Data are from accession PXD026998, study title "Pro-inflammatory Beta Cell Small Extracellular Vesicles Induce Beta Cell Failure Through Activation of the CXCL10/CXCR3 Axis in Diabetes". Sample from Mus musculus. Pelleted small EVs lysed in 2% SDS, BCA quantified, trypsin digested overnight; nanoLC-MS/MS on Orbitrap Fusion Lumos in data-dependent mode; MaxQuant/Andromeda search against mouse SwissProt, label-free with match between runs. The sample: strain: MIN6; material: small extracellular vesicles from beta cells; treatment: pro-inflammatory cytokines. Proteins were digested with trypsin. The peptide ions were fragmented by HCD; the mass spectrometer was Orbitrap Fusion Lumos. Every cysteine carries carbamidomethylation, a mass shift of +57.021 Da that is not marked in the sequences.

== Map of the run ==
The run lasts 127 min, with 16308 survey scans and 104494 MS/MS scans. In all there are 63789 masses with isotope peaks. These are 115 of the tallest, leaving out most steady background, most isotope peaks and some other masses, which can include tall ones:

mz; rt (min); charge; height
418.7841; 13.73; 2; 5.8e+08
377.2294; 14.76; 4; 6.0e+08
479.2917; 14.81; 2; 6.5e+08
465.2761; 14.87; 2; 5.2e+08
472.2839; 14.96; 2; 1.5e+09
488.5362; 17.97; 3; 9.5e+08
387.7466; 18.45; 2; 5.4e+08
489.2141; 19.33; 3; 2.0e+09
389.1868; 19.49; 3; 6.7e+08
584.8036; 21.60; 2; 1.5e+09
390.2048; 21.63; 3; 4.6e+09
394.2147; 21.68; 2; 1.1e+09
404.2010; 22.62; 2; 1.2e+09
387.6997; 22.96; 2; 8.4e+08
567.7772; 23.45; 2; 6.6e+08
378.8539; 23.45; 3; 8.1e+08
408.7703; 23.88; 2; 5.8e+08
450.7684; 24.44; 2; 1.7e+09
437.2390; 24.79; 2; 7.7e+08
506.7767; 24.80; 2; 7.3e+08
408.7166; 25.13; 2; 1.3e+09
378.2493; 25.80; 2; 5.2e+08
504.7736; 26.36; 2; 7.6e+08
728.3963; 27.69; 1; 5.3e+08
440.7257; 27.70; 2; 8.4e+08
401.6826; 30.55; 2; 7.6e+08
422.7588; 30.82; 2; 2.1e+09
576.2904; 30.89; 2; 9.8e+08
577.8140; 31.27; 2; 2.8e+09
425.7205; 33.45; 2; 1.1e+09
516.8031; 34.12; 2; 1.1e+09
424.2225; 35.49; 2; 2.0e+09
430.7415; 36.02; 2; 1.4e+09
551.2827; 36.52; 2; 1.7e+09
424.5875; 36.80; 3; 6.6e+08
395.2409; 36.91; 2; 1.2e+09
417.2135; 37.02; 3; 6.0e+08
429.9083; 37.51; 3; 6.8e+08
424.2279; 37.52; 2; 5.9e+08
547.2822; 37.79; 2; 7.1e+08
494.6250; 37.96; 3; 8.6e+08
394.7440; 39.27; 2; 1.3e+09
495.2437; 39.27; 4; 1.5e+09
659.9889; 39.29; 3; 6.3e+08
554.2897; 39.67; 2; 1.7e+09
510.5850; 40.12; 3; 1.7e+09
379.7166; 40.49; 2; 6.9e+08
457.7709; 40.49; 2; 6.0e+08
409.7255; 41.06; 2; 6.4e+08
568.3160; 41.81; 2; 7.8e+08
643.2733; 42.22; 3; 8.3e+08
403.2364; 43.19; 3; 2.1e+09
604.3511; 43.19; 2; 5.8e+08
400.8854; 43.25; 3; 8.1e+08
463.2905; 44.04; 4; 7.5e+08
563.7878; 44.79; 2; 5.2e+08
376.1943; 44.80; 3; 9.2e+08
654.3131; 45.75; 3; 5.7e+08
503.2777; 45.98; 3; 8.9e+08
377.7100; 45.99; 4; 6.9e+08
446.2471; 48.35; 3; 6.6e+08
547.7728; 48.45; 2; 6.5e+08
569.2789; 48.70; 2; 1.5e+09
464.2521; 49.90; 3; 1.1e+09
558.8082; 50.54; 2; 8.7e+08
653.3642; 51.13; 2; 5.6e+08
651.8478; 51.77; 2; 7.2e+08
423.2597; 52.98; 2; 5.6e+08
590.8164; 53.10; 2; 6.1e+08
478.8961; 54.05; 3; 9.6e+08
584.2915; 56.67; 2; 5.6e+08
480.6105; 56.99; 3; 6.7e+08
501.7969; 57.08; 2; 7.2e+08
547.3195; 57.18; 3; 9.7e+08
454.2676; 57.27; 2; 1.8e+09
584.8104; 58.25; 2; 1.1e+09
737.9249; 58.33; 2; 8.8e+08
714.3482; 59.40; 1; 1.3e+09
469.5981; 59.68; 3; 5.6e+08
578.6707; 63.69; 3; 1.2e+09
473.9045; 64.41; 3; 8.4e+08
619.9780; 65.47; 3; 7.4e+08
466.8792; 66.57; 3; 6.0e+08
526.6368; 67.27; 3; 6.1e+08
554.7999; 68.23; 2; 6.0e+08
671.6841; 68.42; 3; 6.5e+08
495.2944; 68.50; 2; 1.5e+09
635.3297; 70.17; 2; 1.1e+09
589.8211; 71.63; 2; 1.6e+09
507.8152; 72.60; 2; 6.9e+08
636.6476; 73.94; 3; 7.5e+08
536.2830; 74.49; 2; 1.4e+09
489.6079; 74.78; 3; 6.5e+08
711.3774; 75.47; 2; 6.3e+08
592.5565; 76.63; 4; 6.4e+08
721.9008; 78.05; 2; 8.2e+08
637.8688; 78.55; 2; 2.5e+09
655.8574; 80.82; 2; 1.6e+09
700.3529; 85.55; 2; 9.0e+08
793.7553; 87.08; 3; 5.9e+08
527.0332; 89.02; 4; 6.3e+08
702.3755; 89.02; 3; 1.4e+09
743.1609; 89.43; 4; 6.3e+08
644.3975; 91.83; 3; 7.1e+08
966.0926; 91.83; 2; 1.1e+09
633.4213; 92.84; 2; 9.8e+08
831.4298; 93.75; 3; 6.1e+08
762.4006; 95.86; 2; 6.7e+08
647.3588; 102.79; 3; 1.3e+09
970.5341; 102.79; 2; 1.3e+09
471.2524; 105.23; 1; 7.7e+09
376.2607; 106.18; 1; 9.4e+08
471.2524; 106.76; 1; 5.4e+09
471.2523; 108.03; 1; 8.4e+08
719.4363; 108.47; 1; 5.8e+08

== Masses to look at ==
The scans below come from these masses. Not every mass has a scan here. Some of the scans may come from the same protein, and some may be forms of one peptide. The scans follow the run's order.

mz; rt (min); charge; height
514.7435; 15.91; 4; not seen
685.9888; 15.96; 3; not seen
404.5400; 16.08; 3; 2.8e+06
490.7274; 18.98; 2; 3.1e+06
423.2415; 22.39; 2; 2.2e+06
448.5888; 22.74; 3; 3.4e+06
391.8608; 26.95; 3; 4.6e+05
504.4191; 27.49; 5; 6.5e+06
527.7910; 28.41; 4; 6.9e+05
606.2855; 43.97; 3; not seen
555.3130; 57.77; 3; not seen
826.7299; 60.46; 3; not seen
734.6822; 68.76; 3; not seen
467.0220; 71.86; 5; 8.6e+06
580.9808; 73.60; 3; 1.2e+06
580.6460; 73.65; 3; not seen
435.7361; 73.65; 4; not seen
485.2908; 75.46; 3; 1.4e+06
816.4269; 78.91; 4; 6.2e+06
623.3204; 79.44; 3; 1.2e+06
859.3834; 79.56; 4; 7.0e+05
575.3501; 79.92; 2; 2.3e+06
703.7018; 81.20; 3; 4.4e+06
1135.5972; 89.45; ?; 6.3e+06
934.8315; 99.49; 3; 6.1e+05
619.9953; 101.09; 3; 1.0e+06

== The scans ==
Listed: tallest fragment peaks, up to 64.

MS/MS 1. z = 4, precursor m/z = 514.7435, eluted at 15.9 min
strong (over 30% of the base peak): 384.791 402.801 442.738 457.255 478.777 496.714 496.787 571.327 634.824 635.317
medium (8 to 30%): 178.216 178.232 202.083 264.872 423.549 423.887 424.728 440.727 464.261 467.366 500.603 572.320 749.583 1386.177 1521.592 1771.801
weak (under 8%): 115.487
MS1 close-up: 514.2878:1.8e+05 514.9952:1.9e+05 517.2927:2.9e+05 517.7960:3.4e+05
Annotation: y8++ (464.261), y11++ (634.824), y11+++ (423.549), b2 (202.083), y11+++ M+1 (423.887)
Proposed sequence: SNEGGNTQPEDQRKPGEGR 0.60
Source protein: E3 ubiquitin-protein ligase RNF213 (Rnf213, E9Q555), if the peptide is right

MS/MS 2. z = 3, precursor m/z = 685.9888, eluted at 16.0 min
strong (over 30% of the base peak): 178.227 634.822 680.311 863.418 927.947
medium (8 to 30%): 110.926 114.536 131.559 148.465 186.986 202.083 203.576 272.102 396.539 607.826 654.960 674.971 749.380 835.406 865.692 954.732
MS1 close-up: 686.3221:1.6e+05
Annotation: y11++ (634.822), y13++ (749.380), y16++ (863.418), y17++ (927.947), b2 (202.083), precursor-NH3+++ (680.311)
Proposed sequence: SNEGGNTQPEDQRKPGEGR 0.60
Source protein: E3 ubiquitin-protein ligase RNF213 (Rnf213, E9Q555), if the peptide is right

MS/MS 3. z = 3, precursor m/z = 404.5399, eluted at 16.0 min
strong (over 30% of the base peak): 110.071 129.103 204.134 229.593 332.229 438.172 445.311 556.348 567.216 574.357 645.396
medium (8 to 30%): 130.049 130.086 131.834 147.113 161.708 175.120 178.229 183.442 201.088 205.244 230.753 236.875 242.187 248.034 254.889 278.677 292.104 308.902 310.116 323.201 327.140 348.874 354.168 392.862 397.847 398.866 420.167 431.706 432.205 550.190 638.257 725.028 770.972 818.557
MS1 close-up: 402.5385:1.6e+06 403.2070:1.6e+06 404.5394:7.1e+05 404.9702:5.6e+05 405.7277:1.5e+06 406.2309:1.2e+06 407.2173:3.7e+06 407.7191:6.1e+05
Annotation: y1 (147.113), y2 (204.134), y3 (332.229), y4 (445.311), y5 (574.357), y6 (645.396), y6++ (323.201), b3 (310.116), b4 (438.172), b5 (567.216), b6 (638.257), y1-H2O (129.103), y1-NH3 (130.086), y5-H2O (556.348), y5-H2O++ (278.677), b3-H2O (292.104), b4-H2O (420.167), b5-NH3 (550.190), precursor-NH3+++ (398.866), int(EA) (201.088), int(LK) (242.187), immonium H (110.071)
Proposed sequence: HGDQEAELKGK 0.99
Source protein: E3 ubiquitin-protein ligase RNF213 (Rnf213, E9Q555)

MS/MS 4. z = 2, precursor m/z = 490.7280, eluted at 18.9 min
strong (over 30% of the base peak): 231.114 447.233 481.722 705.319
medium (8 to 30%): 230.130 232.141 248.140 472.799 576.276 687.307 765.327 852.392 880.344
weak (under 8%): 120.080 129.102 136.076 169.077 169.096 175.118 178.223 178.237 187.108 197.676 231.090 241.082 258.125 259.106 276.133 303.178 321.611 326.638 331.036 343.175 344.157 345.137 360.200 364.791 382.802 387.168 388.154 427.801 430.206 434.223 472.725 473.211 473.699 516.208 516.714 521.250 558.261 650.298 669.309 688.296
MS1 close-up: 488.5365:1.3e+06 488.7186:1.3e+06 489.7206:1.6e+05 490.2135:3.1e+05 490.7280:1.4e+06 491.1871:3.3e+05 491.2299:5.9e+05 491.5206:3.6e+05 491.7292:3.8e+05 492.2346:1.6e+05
Annotation: y1 (175.118), y2 (232.141), y3 (360.200), y4 (447.233), y5 (576.276), y6 (705.319), y7 (852.392), b2 (276.133), y3-NH3 (343.175), y4-NH3 (430.206), y5-H2O (558.261), y6-H2O (687.307), y6-NH3 (688.296), y6-H2O++ (344.157), b2-H2O (258.125), b2-NH3 (259.106), b3-H2O (387.168), b3-NH3 (388.154), b4-H2O (516.208), a2 (248.140), precursor-H2O++ (481.722), immonium F (120.080)
Proposed sequence: QFEESQGR 0.99

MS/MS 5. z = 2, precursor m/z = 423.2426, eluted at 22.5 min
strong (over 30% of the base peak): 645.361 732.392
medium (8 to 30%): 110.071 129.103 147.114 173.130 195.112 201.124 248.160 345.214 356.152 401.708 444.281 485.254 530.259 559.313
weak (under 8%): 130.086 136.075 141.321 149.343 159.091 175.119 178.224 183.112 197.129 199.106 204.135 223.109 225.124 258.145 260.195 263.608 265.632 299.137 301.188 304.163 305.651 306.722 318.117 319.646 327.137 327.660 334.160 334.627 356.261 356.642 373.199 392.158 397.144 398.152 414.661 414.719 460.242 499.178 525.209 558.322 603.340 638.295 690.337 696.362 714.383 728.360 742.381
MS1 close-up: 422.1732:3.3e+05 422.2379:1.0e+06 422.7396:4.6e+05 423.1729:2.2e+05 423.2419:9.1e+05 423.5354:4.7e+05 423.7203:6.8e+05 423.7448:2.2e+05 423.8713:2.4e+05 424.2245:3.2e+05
Annotation: y1 (147.114), y2 (248.160), y4 (444.281), y5 (558.322), y6 (645.361), y7 (732.392), b2 (201.124), y1-H2O (129.103), y1-NH3 (130.086), y7-H2O (714.383), b2-H2O (183.112), a2 (173.130), int(PV) (197.129), int(SNP) (299.137)
Proposed sequence: ISSNPVTK 0.99
Source protein: E3 ubiquitin-protein ligase RNF213 (Rnf213, E9Q555)

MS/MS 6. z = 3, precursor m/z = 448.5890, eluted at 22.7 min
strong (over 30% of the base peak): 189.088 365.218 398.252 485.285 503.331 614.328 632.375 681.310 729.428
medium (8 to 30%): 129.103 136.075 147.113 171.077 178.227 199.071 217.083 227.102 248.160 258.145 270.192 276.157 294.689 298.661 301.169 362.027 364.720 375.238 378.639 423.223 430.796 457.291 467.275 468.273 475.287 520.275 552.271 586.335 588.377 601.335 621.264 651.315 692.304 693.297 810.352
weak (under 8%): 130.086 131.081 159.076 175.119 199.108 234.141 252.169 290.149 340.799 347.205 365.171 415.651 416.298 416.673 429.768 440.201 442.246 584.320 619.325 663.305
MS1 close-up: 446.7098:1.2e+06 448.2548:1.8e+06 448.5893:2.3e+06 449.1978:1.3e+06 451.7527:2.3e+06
Annotation: no ion series assigned
Proposed sequence: no confident match

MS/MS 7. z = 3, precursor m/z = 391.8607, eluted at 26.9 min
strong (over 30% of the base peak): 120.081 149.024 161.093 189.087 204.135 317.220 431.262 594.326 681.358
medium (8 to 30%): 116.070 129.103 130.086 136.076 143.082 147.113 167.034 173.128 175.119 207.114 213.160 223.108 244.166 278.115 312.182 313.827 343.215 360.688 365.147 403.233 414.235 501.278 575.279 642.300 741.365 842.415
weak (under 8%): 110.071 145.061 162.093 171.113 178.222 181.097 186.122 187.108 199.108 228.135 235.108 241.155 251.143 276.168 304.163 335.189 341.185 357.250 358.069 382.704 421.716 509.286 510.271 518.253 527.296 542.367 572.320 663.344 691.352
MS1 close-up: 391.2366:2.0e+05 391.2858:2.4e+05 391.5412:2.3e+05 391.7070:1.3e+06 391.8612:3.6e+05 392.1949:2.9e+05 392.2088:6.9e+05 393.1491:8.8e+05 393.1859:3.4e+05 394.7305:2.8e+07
Annotation: y1 (175.119), y2 (312.182), y5 (642.300), y6 (741.365), y7 (842.415), y7++ (421.716), y8+++ (313.827), b2 (235.108), a2 (207.114), a3 (304.163), immonium H (110.071), immonium F (120.081)
Proposed sequence: FSPTVSQDHR 0.90
Source protein: E3 ubiquitin-protein ligase RNF213 (Rnf213, E9Q555)
Further peaks fit a co-eluting peptide: TSYNLGK/2 at m/z 391.71, with y1 (147.113), b2 (189.087), y2 (204.135), y3 (317.220), y4 (431.262), y5 (594.326), y6 (681.358)

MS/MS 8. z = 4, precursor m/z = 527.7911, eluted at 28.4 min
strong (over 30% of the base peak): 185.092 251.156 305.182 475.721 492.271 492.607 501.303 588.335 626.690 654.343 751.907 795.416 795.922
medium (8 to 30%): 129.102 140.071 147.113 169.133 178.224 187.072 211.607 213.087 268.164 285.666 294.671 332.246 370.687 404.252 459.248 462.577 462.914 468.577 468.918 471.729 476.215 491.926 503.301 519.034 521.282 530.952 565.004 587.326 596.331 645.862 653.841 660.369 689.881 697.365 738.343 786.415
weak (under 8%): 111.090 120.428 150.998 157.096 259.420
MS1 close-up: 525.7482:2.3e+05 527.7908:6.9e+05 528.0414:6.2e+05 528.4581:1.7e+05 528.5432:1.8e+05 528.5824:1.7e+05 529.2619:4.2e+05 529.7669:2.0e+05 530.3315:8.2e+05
Annotation: y1 (147.113), y3 (305.182), y4 (404.252), y5 (501.303), y5++ (251.156), y6 (588.335), y6++ (294.671), y18+++ (626.690), y19+++ (660.369), y1-H2O (129.102), y6-H2O++ (285.666), b2-H2O (213.087), b12-H2O++ (653.841), b14-H2O++ (751.907), b15-H2O++ (795.416), int(PS-CO) (157.096), int(PS) (185.092), int(GE) (187.072), int(PVA) (268.164), b12-H2O++ M+1 (654.343), b15-H2O++ M+1 (795.922)
Proposed sequence: ETGEDVRKPKPSPVSPVASK 0.90
Source protein: E3 ubiquitin-protein ligase RNF213 (Rnf213, E9Q555)

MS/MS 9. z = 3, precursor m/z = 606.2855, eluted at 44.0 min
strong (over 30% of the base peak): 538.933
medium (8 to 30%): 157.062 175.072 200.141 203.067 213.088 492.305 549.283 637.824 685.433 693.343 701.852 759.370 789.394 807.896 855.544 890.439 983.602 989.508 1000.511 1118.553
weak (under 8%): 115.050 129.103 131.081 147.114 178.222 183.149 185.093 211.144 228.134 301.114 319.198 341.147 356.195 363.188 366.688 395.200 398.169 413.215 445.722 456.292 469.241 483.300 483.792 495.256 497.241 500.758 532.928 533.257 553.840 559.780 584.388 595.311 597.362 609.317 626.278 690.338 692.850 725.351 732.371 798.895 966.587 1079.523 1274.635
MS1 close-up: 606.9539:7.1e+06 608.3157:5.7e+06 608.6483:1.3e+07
Annotation: y1 (147.114), y3 (319.198), y5 (595.311), y6 (732.371), y6++ (366.688), y7 (789.394), y7++ (395.200), y8 (890.439), y8++ (445.722), y9 (989.508), y9++ (495.256), y10 (1118.553), y10++ (559.780), y11++ (609.317), y12 (1274.635), y12++ (637.824), y13++ (701.852), y14++ (759.370), y15++ (807.896), y15+++ (538.933), b2 (203.067), y1-H2O (129.103), y2-H2O (200.141), y13-H2O++ (692.850), y13-NH3++ (693.343), y15-H2O++ (798.895), a2 (175.072), int(DQG) (301.114), int(PDQ) (341.147), int(PDQG) (398.169), int(PDQGVE) (626.278)
Proposed sequence: SDPDQGVEVTGHFETAK 0.99

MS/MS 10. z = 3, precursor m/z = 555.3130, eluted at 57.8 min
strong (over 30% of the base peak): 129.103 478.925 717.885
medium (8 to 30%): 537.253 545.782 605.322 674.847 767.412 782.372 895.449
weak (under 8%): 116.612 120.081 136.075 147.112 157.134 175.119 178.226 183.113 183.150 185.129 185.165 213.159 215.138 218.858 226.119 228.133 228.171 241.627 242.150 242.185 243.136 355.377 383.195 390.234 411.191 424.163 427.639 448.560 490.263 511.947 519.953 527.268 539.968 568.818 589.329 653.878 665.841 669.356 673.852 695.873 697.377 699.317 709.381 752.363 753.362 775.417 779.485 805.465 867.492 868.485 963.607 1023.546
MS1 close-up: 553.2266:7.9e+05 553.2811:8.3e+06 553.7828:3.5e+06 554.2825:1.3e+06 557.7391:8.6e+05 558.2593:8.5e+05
Annotation: y1 (147.112), y7 (782.372), y8 (895.449), y9 (1023.546), y10++ (568.818), y12++ (653.878), y14++ (775.417), b2 (228.133), y1-H2O (129.103), y13-H2O++ (709.381), b4-NH3 (411.191), immonium Y (136.075)
Proposed sequence: LNEAVIKLPNSSSYK at M+1 0.90
Source protein: E3 ubiquitin-protein ligase RNF213 (Rnf213, E9Q555)

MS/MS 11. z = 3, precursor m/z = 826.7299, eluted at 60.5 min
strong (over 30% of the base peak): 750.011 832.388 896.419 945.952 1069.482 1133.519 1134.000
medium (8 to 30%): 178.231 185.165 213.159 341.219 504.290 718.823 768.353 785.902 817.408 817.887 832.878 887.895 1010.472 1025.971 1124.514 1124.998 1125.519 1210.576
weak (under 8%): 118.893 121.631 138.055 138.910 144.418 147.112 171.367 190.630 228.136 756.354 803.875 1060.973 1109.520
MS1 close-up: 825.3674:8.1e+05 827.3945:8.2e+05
Annotation: y12++ (718.823), y13++ (768.353), y14++ (803.875), y15++ (832.388), y16++ (896.419), y17++ (945.952), y18++ (1025.971), y19++ (1069.482), y20++ (1133.519), b2 (213.159), b3 (341.219), y16-NH3++ (887.895), y19-NH3++ (1060.973), y20-H2O++ (1124.514), y20-NH3++ (1124.998), a2 (185.165), int(VQ) (228.136)
Proposed sequence: LVQSCVQGAVGMLRDQNESCAR 0.90
Source protein: E3 ubiquitin-protein ligase RNF213 (Rnf213, E9Q555)

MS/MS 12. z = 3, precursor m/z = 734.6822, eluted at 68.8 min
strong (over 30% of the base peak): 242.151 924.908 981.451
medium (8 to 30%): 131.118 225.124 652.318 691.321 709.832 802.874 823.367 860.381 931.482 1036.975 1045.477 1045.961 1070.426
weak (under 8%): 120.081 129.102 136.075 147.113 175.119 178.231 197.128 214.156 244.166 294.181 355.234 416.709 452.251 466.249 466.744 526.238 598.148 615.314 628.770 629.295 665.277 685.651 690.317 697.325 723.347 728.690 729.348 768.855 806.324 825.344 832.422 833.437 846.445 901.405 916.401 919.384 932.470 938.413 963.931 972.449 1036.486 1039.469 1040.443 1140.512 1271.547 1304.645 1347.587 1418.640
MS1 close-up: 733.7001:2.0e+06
Annotation: y1 (147.113), y6 (825.344), y7 (938.413), y8 (1039.469), y9 (1140.512), y10 (1271.547), b7 (832.422), b7++ (416.709), b8 (931.482), b8++ (466.249), y1-H2O (129.102), precursor-H2O+++ (728.690), immonium F (120.081)
Proposed sequence: TCRPFVAVMTTLCDCKDK 0.85
Source protein: E3 ubiquitin-protein ligase RNF213 (Rnf213, E9Q555)

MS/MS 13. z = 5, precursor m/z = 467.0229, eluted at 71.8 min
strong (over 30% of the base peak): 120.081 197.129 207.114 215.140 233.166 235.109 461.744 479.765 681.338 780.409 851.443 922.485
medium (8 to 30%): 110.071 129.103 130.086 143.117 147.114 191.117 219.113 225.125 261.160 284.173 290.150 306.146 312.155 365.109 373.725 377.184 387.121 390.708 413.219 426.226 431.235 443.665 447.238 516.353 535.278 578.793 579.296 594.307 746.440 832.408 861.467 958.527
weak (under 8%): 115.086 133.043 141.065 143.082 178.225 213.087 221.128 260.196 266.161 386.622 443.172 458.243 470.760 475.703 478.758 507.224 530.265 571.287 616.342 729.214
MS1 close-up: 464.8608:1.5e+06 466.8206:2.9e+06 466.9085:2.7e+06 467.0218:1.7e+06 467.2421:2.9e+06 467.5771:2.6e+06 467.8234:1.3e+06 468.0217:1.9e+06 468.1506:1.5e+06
Annotation: no ion series assigned
Proposed sequence: unassigned
Seems to contain ions of: ELSFAAVSFYHK/3 at m/z 466.91, with y1 (147.114), y2 (284.173), y3 (447.238), y4 (594.307), y5 (681.338), y6 (780.409), y7 (851.443)

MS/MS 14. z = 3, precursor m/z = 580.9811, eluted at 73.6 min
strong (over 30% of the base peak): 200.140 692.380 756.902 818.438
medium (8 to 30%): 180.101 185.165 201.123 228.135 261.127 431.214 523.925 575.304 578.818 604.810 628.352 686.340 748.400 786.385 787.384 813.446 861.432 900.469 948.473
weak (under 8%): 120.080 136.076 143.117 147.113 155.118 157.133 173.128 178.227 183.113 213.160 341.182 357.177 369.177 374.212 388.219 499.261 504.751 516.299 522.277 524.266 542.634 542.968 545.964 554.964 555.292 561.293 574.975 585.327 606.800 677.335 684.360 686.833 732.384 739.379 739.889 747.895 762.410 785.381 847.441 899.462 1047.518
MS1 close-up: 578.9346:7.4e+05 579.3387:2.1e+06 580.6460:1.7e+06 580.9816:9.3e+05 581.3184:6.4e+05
Annotation: y8++ (522.277), y9++ (578.818), y10++ (628.352), y11++ (692.380), y12++ (756.902), y13++ (813.446), y13+++ (542.634), b2 (228.135), b3 (357.177), y12-H2O++ (747.895), a2 (200.140), precursor-NH3+++ (574.975), int(VL-CO) (185.165), int(VL) (213.160), immonium F (120.080), y13+++ M+1 (542.968), precursor-NH3+++ M+1 (575.304), y12-H2O++ M+1 (748.400)
Proposed sequence: NLEQVLREEGHFLR at M+1 0.90
Source protein: E3 ubiquitin-protein ligase RNF213 (Rnf213, E9Q555)

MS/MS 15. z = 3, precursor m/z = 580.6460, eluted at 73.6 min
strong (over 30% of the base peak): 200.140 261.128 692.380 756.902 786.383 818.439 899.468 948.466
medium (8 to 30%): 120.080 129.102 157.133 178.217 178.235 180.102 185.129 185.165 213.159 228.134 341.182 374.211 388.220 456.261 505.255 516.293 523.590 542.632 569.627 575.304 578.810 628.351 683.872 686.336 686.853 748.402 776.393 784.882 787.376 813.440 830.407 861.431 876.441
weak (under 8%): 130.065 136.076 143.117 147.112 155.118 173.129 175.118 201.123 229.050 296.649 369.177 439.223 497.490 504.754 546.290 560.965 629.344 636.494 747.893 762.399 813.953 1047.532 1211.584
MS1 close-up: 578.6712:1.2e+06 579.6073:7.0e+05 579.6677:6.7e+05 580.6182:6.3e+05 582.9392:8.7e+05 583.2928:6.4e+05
Annotation: y1 (175.118), y5 (629.344), y9++ (578.810), y10++ (628.351), y11++ (692.380), y12++ (756.902), y13++ (813.440), y13+++ (542.632), b2 (228.134), y11-NH3++ (683.872), y12-H2O++ (747.893), a2 (200.140), immonium F (120.080)
Proposed sequence: NLEQVLREEGHFLR 0.99
Source protein: E3 ubiquitin-protein ligase RNF213 (Rnf213, E9Q555)

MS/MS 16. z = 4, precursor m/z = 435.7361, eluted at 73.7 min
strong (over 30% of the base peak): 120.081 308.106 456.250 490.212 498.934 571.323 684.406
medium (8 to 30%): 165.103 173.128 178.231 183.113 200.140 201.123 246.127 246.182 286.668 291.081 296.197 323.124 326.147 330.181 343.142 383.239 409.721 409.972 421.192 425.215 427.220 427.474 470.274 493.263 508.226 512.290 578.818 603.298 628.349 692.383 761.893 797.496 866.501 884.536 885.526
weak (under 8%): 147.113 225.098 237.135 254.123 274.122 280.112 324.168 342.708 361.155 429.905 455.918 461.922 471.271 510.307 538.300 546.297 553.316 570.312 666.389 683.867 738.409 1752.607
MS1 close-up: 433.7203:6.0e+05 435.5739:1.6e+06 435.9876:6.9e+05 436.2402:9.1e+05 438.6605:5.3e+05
The same neutral mass as scan 15, in a different charge state and at about the same time. Shared peaks include scan 15's y9++, y10++ and y11++.
Annotation: y4++ (286.668), y9++ (578.818), y10++ (628.349), y11++ (692.383), y11+++ (461.922), y9-NH3++ (570.312), y11-NH3++ (683.867), a2 (200.140), immonium F (120.081)
Proposed sequence: NLEQVLREEGHFLR 0.90
Source protein: E3 ubiquitin-protein ligase RNF213 (Rnf213, E9Q555)
Further peaks fit a co-eluting peptide: FCLSILTSHVK/3 at m/z 435.57, with y1 (147.113), y2 (246.182), b2 (308.106), y3 (383.239), b3 (421.192), y4 (470.274), b4 (508.226), y5 (571.323), y6 (684.406)

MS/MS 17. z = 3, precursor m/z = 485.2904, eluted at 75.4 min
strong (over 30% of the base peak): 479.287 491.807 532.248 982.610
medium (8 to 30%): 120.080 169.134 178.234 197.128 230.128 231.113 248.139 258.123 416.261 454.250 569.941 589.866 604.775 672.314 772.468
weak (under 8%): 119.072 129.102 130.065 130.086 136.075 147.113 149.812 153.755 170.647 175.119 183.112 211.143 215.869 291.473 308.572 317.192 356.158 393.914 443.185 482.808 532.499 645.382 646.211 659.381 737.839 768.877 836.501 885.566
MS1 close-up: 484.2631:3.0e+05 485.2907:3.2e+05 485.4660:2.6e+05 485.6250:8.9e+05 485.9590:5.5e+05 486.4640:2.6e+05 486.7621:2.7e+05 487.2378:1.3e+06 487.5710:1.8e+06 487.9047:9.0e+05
Annotation: y1 (147.113), y5 (659.381), y6 (772.468), y7 (885.566), y8 (982.610), y8++ (491.807), b10++ (589.866), y1-H2O (129.102), y1-NH3 (130.086), y8-H2O++ (482.808), b2-H2O (258.123), b3-NH3 (356.158), b4-H2O (454.250), b11-H2O++ (645.382), a2 (248.139), precursor-H2O+++ (479.287), int(PV-CO) (169.134), int(PV) (197.128), int(PL) (211.143), immonium F (120.080)
Proposed sequence: QFPVPLINRLEK 0.99
Source protein: E3 ubiquitin-protein ligase RNF213 (Rnf213, E9Q555)

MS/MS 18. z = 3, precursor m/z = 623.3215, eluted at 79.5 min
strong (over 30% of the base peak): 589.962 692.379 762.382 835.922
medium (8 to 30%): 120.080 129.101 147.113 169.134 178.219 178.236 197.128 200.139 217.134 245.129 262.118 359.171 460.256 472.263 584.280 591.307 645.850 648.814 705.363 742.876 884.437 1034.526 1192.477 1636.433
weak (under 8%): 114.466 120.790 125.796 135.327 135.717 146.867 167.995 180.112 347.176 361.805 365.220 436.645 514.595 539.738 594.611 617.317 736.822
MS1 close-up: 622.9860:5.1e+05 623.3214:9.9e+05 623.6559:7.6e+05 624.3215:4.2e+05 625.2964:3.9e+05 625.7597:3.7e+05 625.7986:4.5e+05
Annotation: y1 (147.113), y5 (692.379), y7++ (460.256), y8 (1034.526), y9++ (591.307), y10++ (648.814), y11++ (705.363), y12++ (762.382), y13++ (835.922), y14++ (884.437), y14+++ (589.962), b2 (197.128), y1-H2O (129.101), a2 (169.134), precursor-NH3+++ (617.317), int(PF-CO) (217.134), int(PF) (245.129), int(FN) (262.118), int(PFN) (359.171), immonium F (120.080)
Proposed sequence: VPFNIDFDNLPRYEK at M+1 0.99
Source protein: E3 ubiquitin-protein ligase RNF213 (Rnf213, E9Q555)

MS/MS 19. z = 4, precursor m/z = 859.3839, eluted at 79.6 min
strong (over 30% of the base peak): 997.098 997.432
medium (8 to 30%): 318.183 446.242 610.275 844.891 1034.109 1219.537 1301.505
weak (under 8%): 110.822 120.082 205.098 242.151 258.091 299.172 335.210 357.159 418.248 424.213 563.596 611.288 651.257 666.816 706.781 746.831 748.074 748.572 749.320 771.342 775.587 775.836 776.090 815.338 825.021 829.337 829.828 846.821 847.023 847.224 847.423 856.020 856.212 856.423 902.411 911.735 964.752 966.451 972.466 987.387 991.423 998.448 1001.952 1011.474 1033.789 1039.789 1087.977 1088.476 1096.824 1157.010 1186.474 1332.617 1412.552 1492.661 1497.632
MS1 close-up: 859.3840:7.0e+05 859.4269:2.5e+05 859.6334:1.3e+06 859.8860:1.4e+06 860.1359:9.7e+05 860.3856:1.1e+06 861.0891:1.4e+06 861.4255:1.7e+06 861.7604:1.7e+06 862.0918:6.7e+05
Annotation: y6 (847.423), y6++ (424.213), y9 (1219.537), y9++ (610.275), y10 (1332.617), y10++ (666.816), y11 (1492.661), y11++ (746.831), y13++ (844.891), y13+++ (563.596), y14++ (902.411), y16++ (1001.952), y18++ (1087.977), y19+++ (771.342), y23+++ (964.752), y24+++ (997.098), y25+++ (1039.789), b2 (205.098), b3 (318.183), b4 (446.242), b20++ (1157.010), a4 (418.248), int(IQ) (242.151), int(PC) (258.091), int(GIQ) (299.172), int(PVC) (357.159), int(PCFICH) (815.338), immonium F (120.082), y24+++ M+1 (997.432), y18++ M+1 (1088.476)
Proposed sequence: FGIQPCFICHGDAQDPVCLPCDHVYCLR 0.99
Source protein: E3 ubiquitin-protein ligase RNF213 (Rnf213, E9Q555)

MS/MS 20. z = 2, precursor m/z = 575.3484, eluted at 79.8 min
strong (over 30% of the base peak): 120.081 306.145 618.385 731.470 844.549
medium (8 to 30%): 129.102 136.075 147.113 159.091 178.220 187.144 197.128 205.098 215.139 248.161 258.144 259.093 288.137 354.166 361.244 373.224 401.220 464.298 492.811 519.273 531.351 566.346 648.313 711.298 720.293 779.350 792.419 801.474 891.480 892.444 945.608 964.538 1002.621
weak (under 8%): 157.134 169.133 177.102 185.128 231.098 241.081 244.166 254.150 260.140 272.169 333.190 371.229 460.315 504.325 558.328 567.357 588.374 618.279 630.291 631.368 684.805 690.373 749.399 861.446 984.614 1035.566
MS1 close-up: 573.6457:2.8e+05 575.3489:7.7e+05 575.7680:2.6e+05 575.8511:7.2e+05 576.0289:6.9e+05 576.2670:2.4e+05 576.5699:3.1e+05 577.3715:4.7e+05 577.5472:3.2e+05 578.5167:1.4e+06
Annotation: y1 (147.113), y2 (248.161), y3 (361.244), y4 (460.315), y5 (531.351), y6 (618.385), y7 (731.470), y8 (844.549), y9 (945.608), y10 (1002.621), b2 (205.098), b3 (306.145), b7 (690.373), y1-H2O (129.102), y9-H2O++ (464.298), y10-H2O (984.614), y10-H2O++ (492.811), b3-H2O (288.137), b4-H2O (401.220), a2 (177.102), precursor-H2O++ (566.346), int(TL-CO) (187.144), int(TL-H2O) (197.128), int(TL) (215.139), int(SAV) (258.144), int(LSAV) (371.229), immonium F (120.081)
Proposed sequence: FGTLLSAVITK 0.99
Source protein: E3 ubiquitin-protein ligase RNF213 (Rnf213, E9Q555)

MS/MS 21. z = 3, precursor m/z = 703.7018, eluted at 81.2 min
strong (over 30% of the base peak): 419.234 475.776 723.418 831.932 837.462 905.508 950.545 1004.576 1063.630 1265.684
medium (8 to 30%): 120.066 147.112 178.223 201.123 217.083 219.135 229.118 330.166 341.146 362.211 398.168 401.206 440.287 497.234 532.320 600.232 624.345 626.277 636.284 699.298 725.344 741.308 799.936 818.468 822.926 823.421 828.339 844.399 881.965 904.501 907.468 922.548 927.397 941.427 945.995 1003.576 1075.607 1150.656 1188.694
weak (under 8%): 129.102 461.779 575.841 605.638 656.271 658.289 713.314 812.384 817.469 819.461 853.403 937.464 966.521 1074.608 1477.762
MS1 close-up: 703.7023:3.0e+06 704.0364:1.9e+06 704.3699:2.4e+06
Annotation: y1 (120.066), y2 (219.135), y8 (844.399), b5 (624.345), b6 (723.418), b6++ (362.211), b7 (837.462), b7++ (419.234), b8 (950.545), b8++ (475.776), b9 (1063.630), b9++ (532.320), b10 (1150.656), b10++ (575.841), b11 (1265.684), b13 (1477.762), b15++ (831.932), b17++ (945.995), y2-H2O (201.123), y3-H2O (330.166), y9-H2O (941.427), b7-H2O (819.461), b15-H2O++ (822.926), b15-NH3++ (823.421), b17-NH3++ (937.464), a8 (922.548), int(VE) (229.118), int(PDQ) (341.146), int(PDQG) (398.168), int(LVNL) (440.287), int(PDQGV) (497.234), int(PDQGVE) (626.277)
Proposed sequence: RPQELVNLLSDPDQGVEVT 0.99

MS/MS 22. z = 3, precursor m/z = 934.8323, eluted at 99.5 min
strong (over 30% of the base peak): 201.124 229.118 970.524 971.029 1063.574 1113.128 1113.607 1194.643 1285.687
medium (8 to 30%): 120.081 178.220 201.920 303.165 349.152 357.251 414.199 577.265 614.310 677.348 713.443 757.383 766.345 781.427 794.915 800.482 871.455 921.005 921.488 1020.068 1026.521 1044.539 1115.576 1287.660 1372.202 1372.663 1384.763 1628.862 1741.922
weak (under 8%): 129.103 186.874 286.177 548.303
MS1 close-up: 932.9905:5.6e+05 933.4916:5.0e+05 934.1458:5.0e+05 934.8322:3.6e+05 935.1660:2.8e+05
Annotation: y3 (357.251), y6 (713.443), y7 (800.482), y9 (1044.539), y10 (1115.576), y12 (1285.687), y13 (1384.763), y16 (1741.922), y16++ (871.455), y17++ (921.005), y18++ (970.524), y19++ (1020.068), y20++ (1063.574), y21++ (1113.128), y22++ (1194.643), b2 (229.118), b4 (414.199), b5 (577.265), y1-H2O (129.103), y9-H2O (1026.521), a2 (201.124), int(VSV) (286.177), int(GQY) (349.152), y18++ M+1 (971.029)
Proposed sequence: DLGQYVSVVVLDEVGLAEDSPKMPLK at M+1 0.99
Source protein: E3 ubiquitin-protein ligase RNF213 (Rnf213, E9Q555)

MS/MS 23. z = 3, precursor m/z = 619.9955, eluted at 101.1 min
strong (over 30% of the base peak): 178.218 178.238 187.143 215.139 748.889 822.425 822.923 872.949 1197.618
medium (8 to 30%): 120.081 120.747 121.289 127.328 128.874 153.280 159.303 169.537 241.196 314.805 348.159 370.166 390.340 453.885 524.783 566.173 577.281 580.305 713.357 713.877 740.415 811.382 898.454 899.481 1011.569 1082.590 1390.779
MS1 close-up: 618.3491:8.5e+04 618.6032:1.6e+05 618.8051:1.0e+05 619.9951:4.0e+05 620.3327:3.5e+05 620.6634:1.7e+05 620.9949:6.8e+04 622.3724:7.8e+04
Annotation: y7 (898.454), y8 (1011.569), y9 (1082.590), y10 (1197.618), y12++ (713.357), y13++ (748.889), y14++ (822.425), y15++ (872.949), b2 (215.139), a2 (187.143), int(FAE) (348.159), immonium F (120.081), y14++ M+1 (822.923)
Proposed sequence: ITFAEVDAIFKDFVDK 0.99
Source protein: E3 ubiquitin-protein ligase RNF213 (Rnf213, E9Q555)

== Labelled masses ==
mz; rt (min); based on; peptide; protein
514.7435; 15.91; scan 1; SNEGGNTQPEDQRKPGEGR (uncertain); Rnf213, if the peptide is right
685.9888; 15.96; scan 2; SNEGGNTQPEDQRKPGEGR (uncertain); Rnf213, if the peptide is right
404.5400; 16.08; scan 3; HGDQEAELKGK; Rnf213
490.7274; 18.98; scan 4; QFEESQGR; -
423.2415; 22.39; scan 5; ISSNPVTK; Rnf213
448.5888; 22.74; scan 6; unknown; -
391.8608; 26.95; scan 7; FSPTVSQDHR; Rnf213
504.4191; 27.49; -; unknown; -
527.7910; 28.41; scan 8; ETGEDVRKPKPSPVSPVASK; Rnf213
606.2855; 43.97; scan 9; SDPDQGVEVTGHFETAK; -
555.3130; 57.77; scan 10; LNEAVIKLPNSSSYK at M+1; Rnf213
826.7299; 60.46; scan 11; LVQSCVQGAVGMLRDQNESCAR; Rnf213
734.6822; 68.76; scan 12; TCRPFVAVMTTLCDCKDK; Rnf213
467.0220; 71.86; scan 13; unknown; -
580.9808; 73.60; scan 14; NLEQVLREEGHFLR at M+1; Rnf213
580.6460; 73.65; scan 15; NLEQVLREEGHFLR; Rnf213
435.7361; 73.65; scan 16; NLEQVLREEGHFLR; Rnf213
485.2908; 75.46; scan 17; QFPVPLINRLEK; Rnf213
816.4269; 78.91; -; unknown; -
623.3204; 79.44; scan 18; VPFNIDFDNLPRYEK at M+1; Rnf213
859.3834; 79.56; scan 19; FGIQPCFICHGDAQDPVCLPCDHVYCLR; Rnf213
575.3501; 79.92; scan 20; FGTLLSAVITK; Rnf213
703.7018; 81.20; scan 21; RPQELVNLLSDPDQGVEVT; -
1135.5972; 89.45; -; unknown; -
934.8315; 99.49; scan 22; DLGQYVSVVVLDEVGLAEDSPKMPLK at M+1; Rnf213
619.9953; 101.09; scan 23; ITFAEVDAIFKDFVDK; Rnf213

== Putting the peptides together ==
- Scans 3, 5, 7, 8, 10, 11, 12, 14, 15, 16, 17, 18, 19, 20, 22 and 23: 14 peptides of E3 ubiquitin-protein ligase RNF213 (Rnf213, E9Q555). These scans cover residues 260-290, 998-1008, 1168-1182, 1261-1276, 2320-2334, 2794-2819, 3119-3130, 3480-3501, 3917-3934, 3942-3969, 3993-4002, 4142-4155 and 4652-4659 of its 5148 residues. Scans 1 and 2 may belong here too.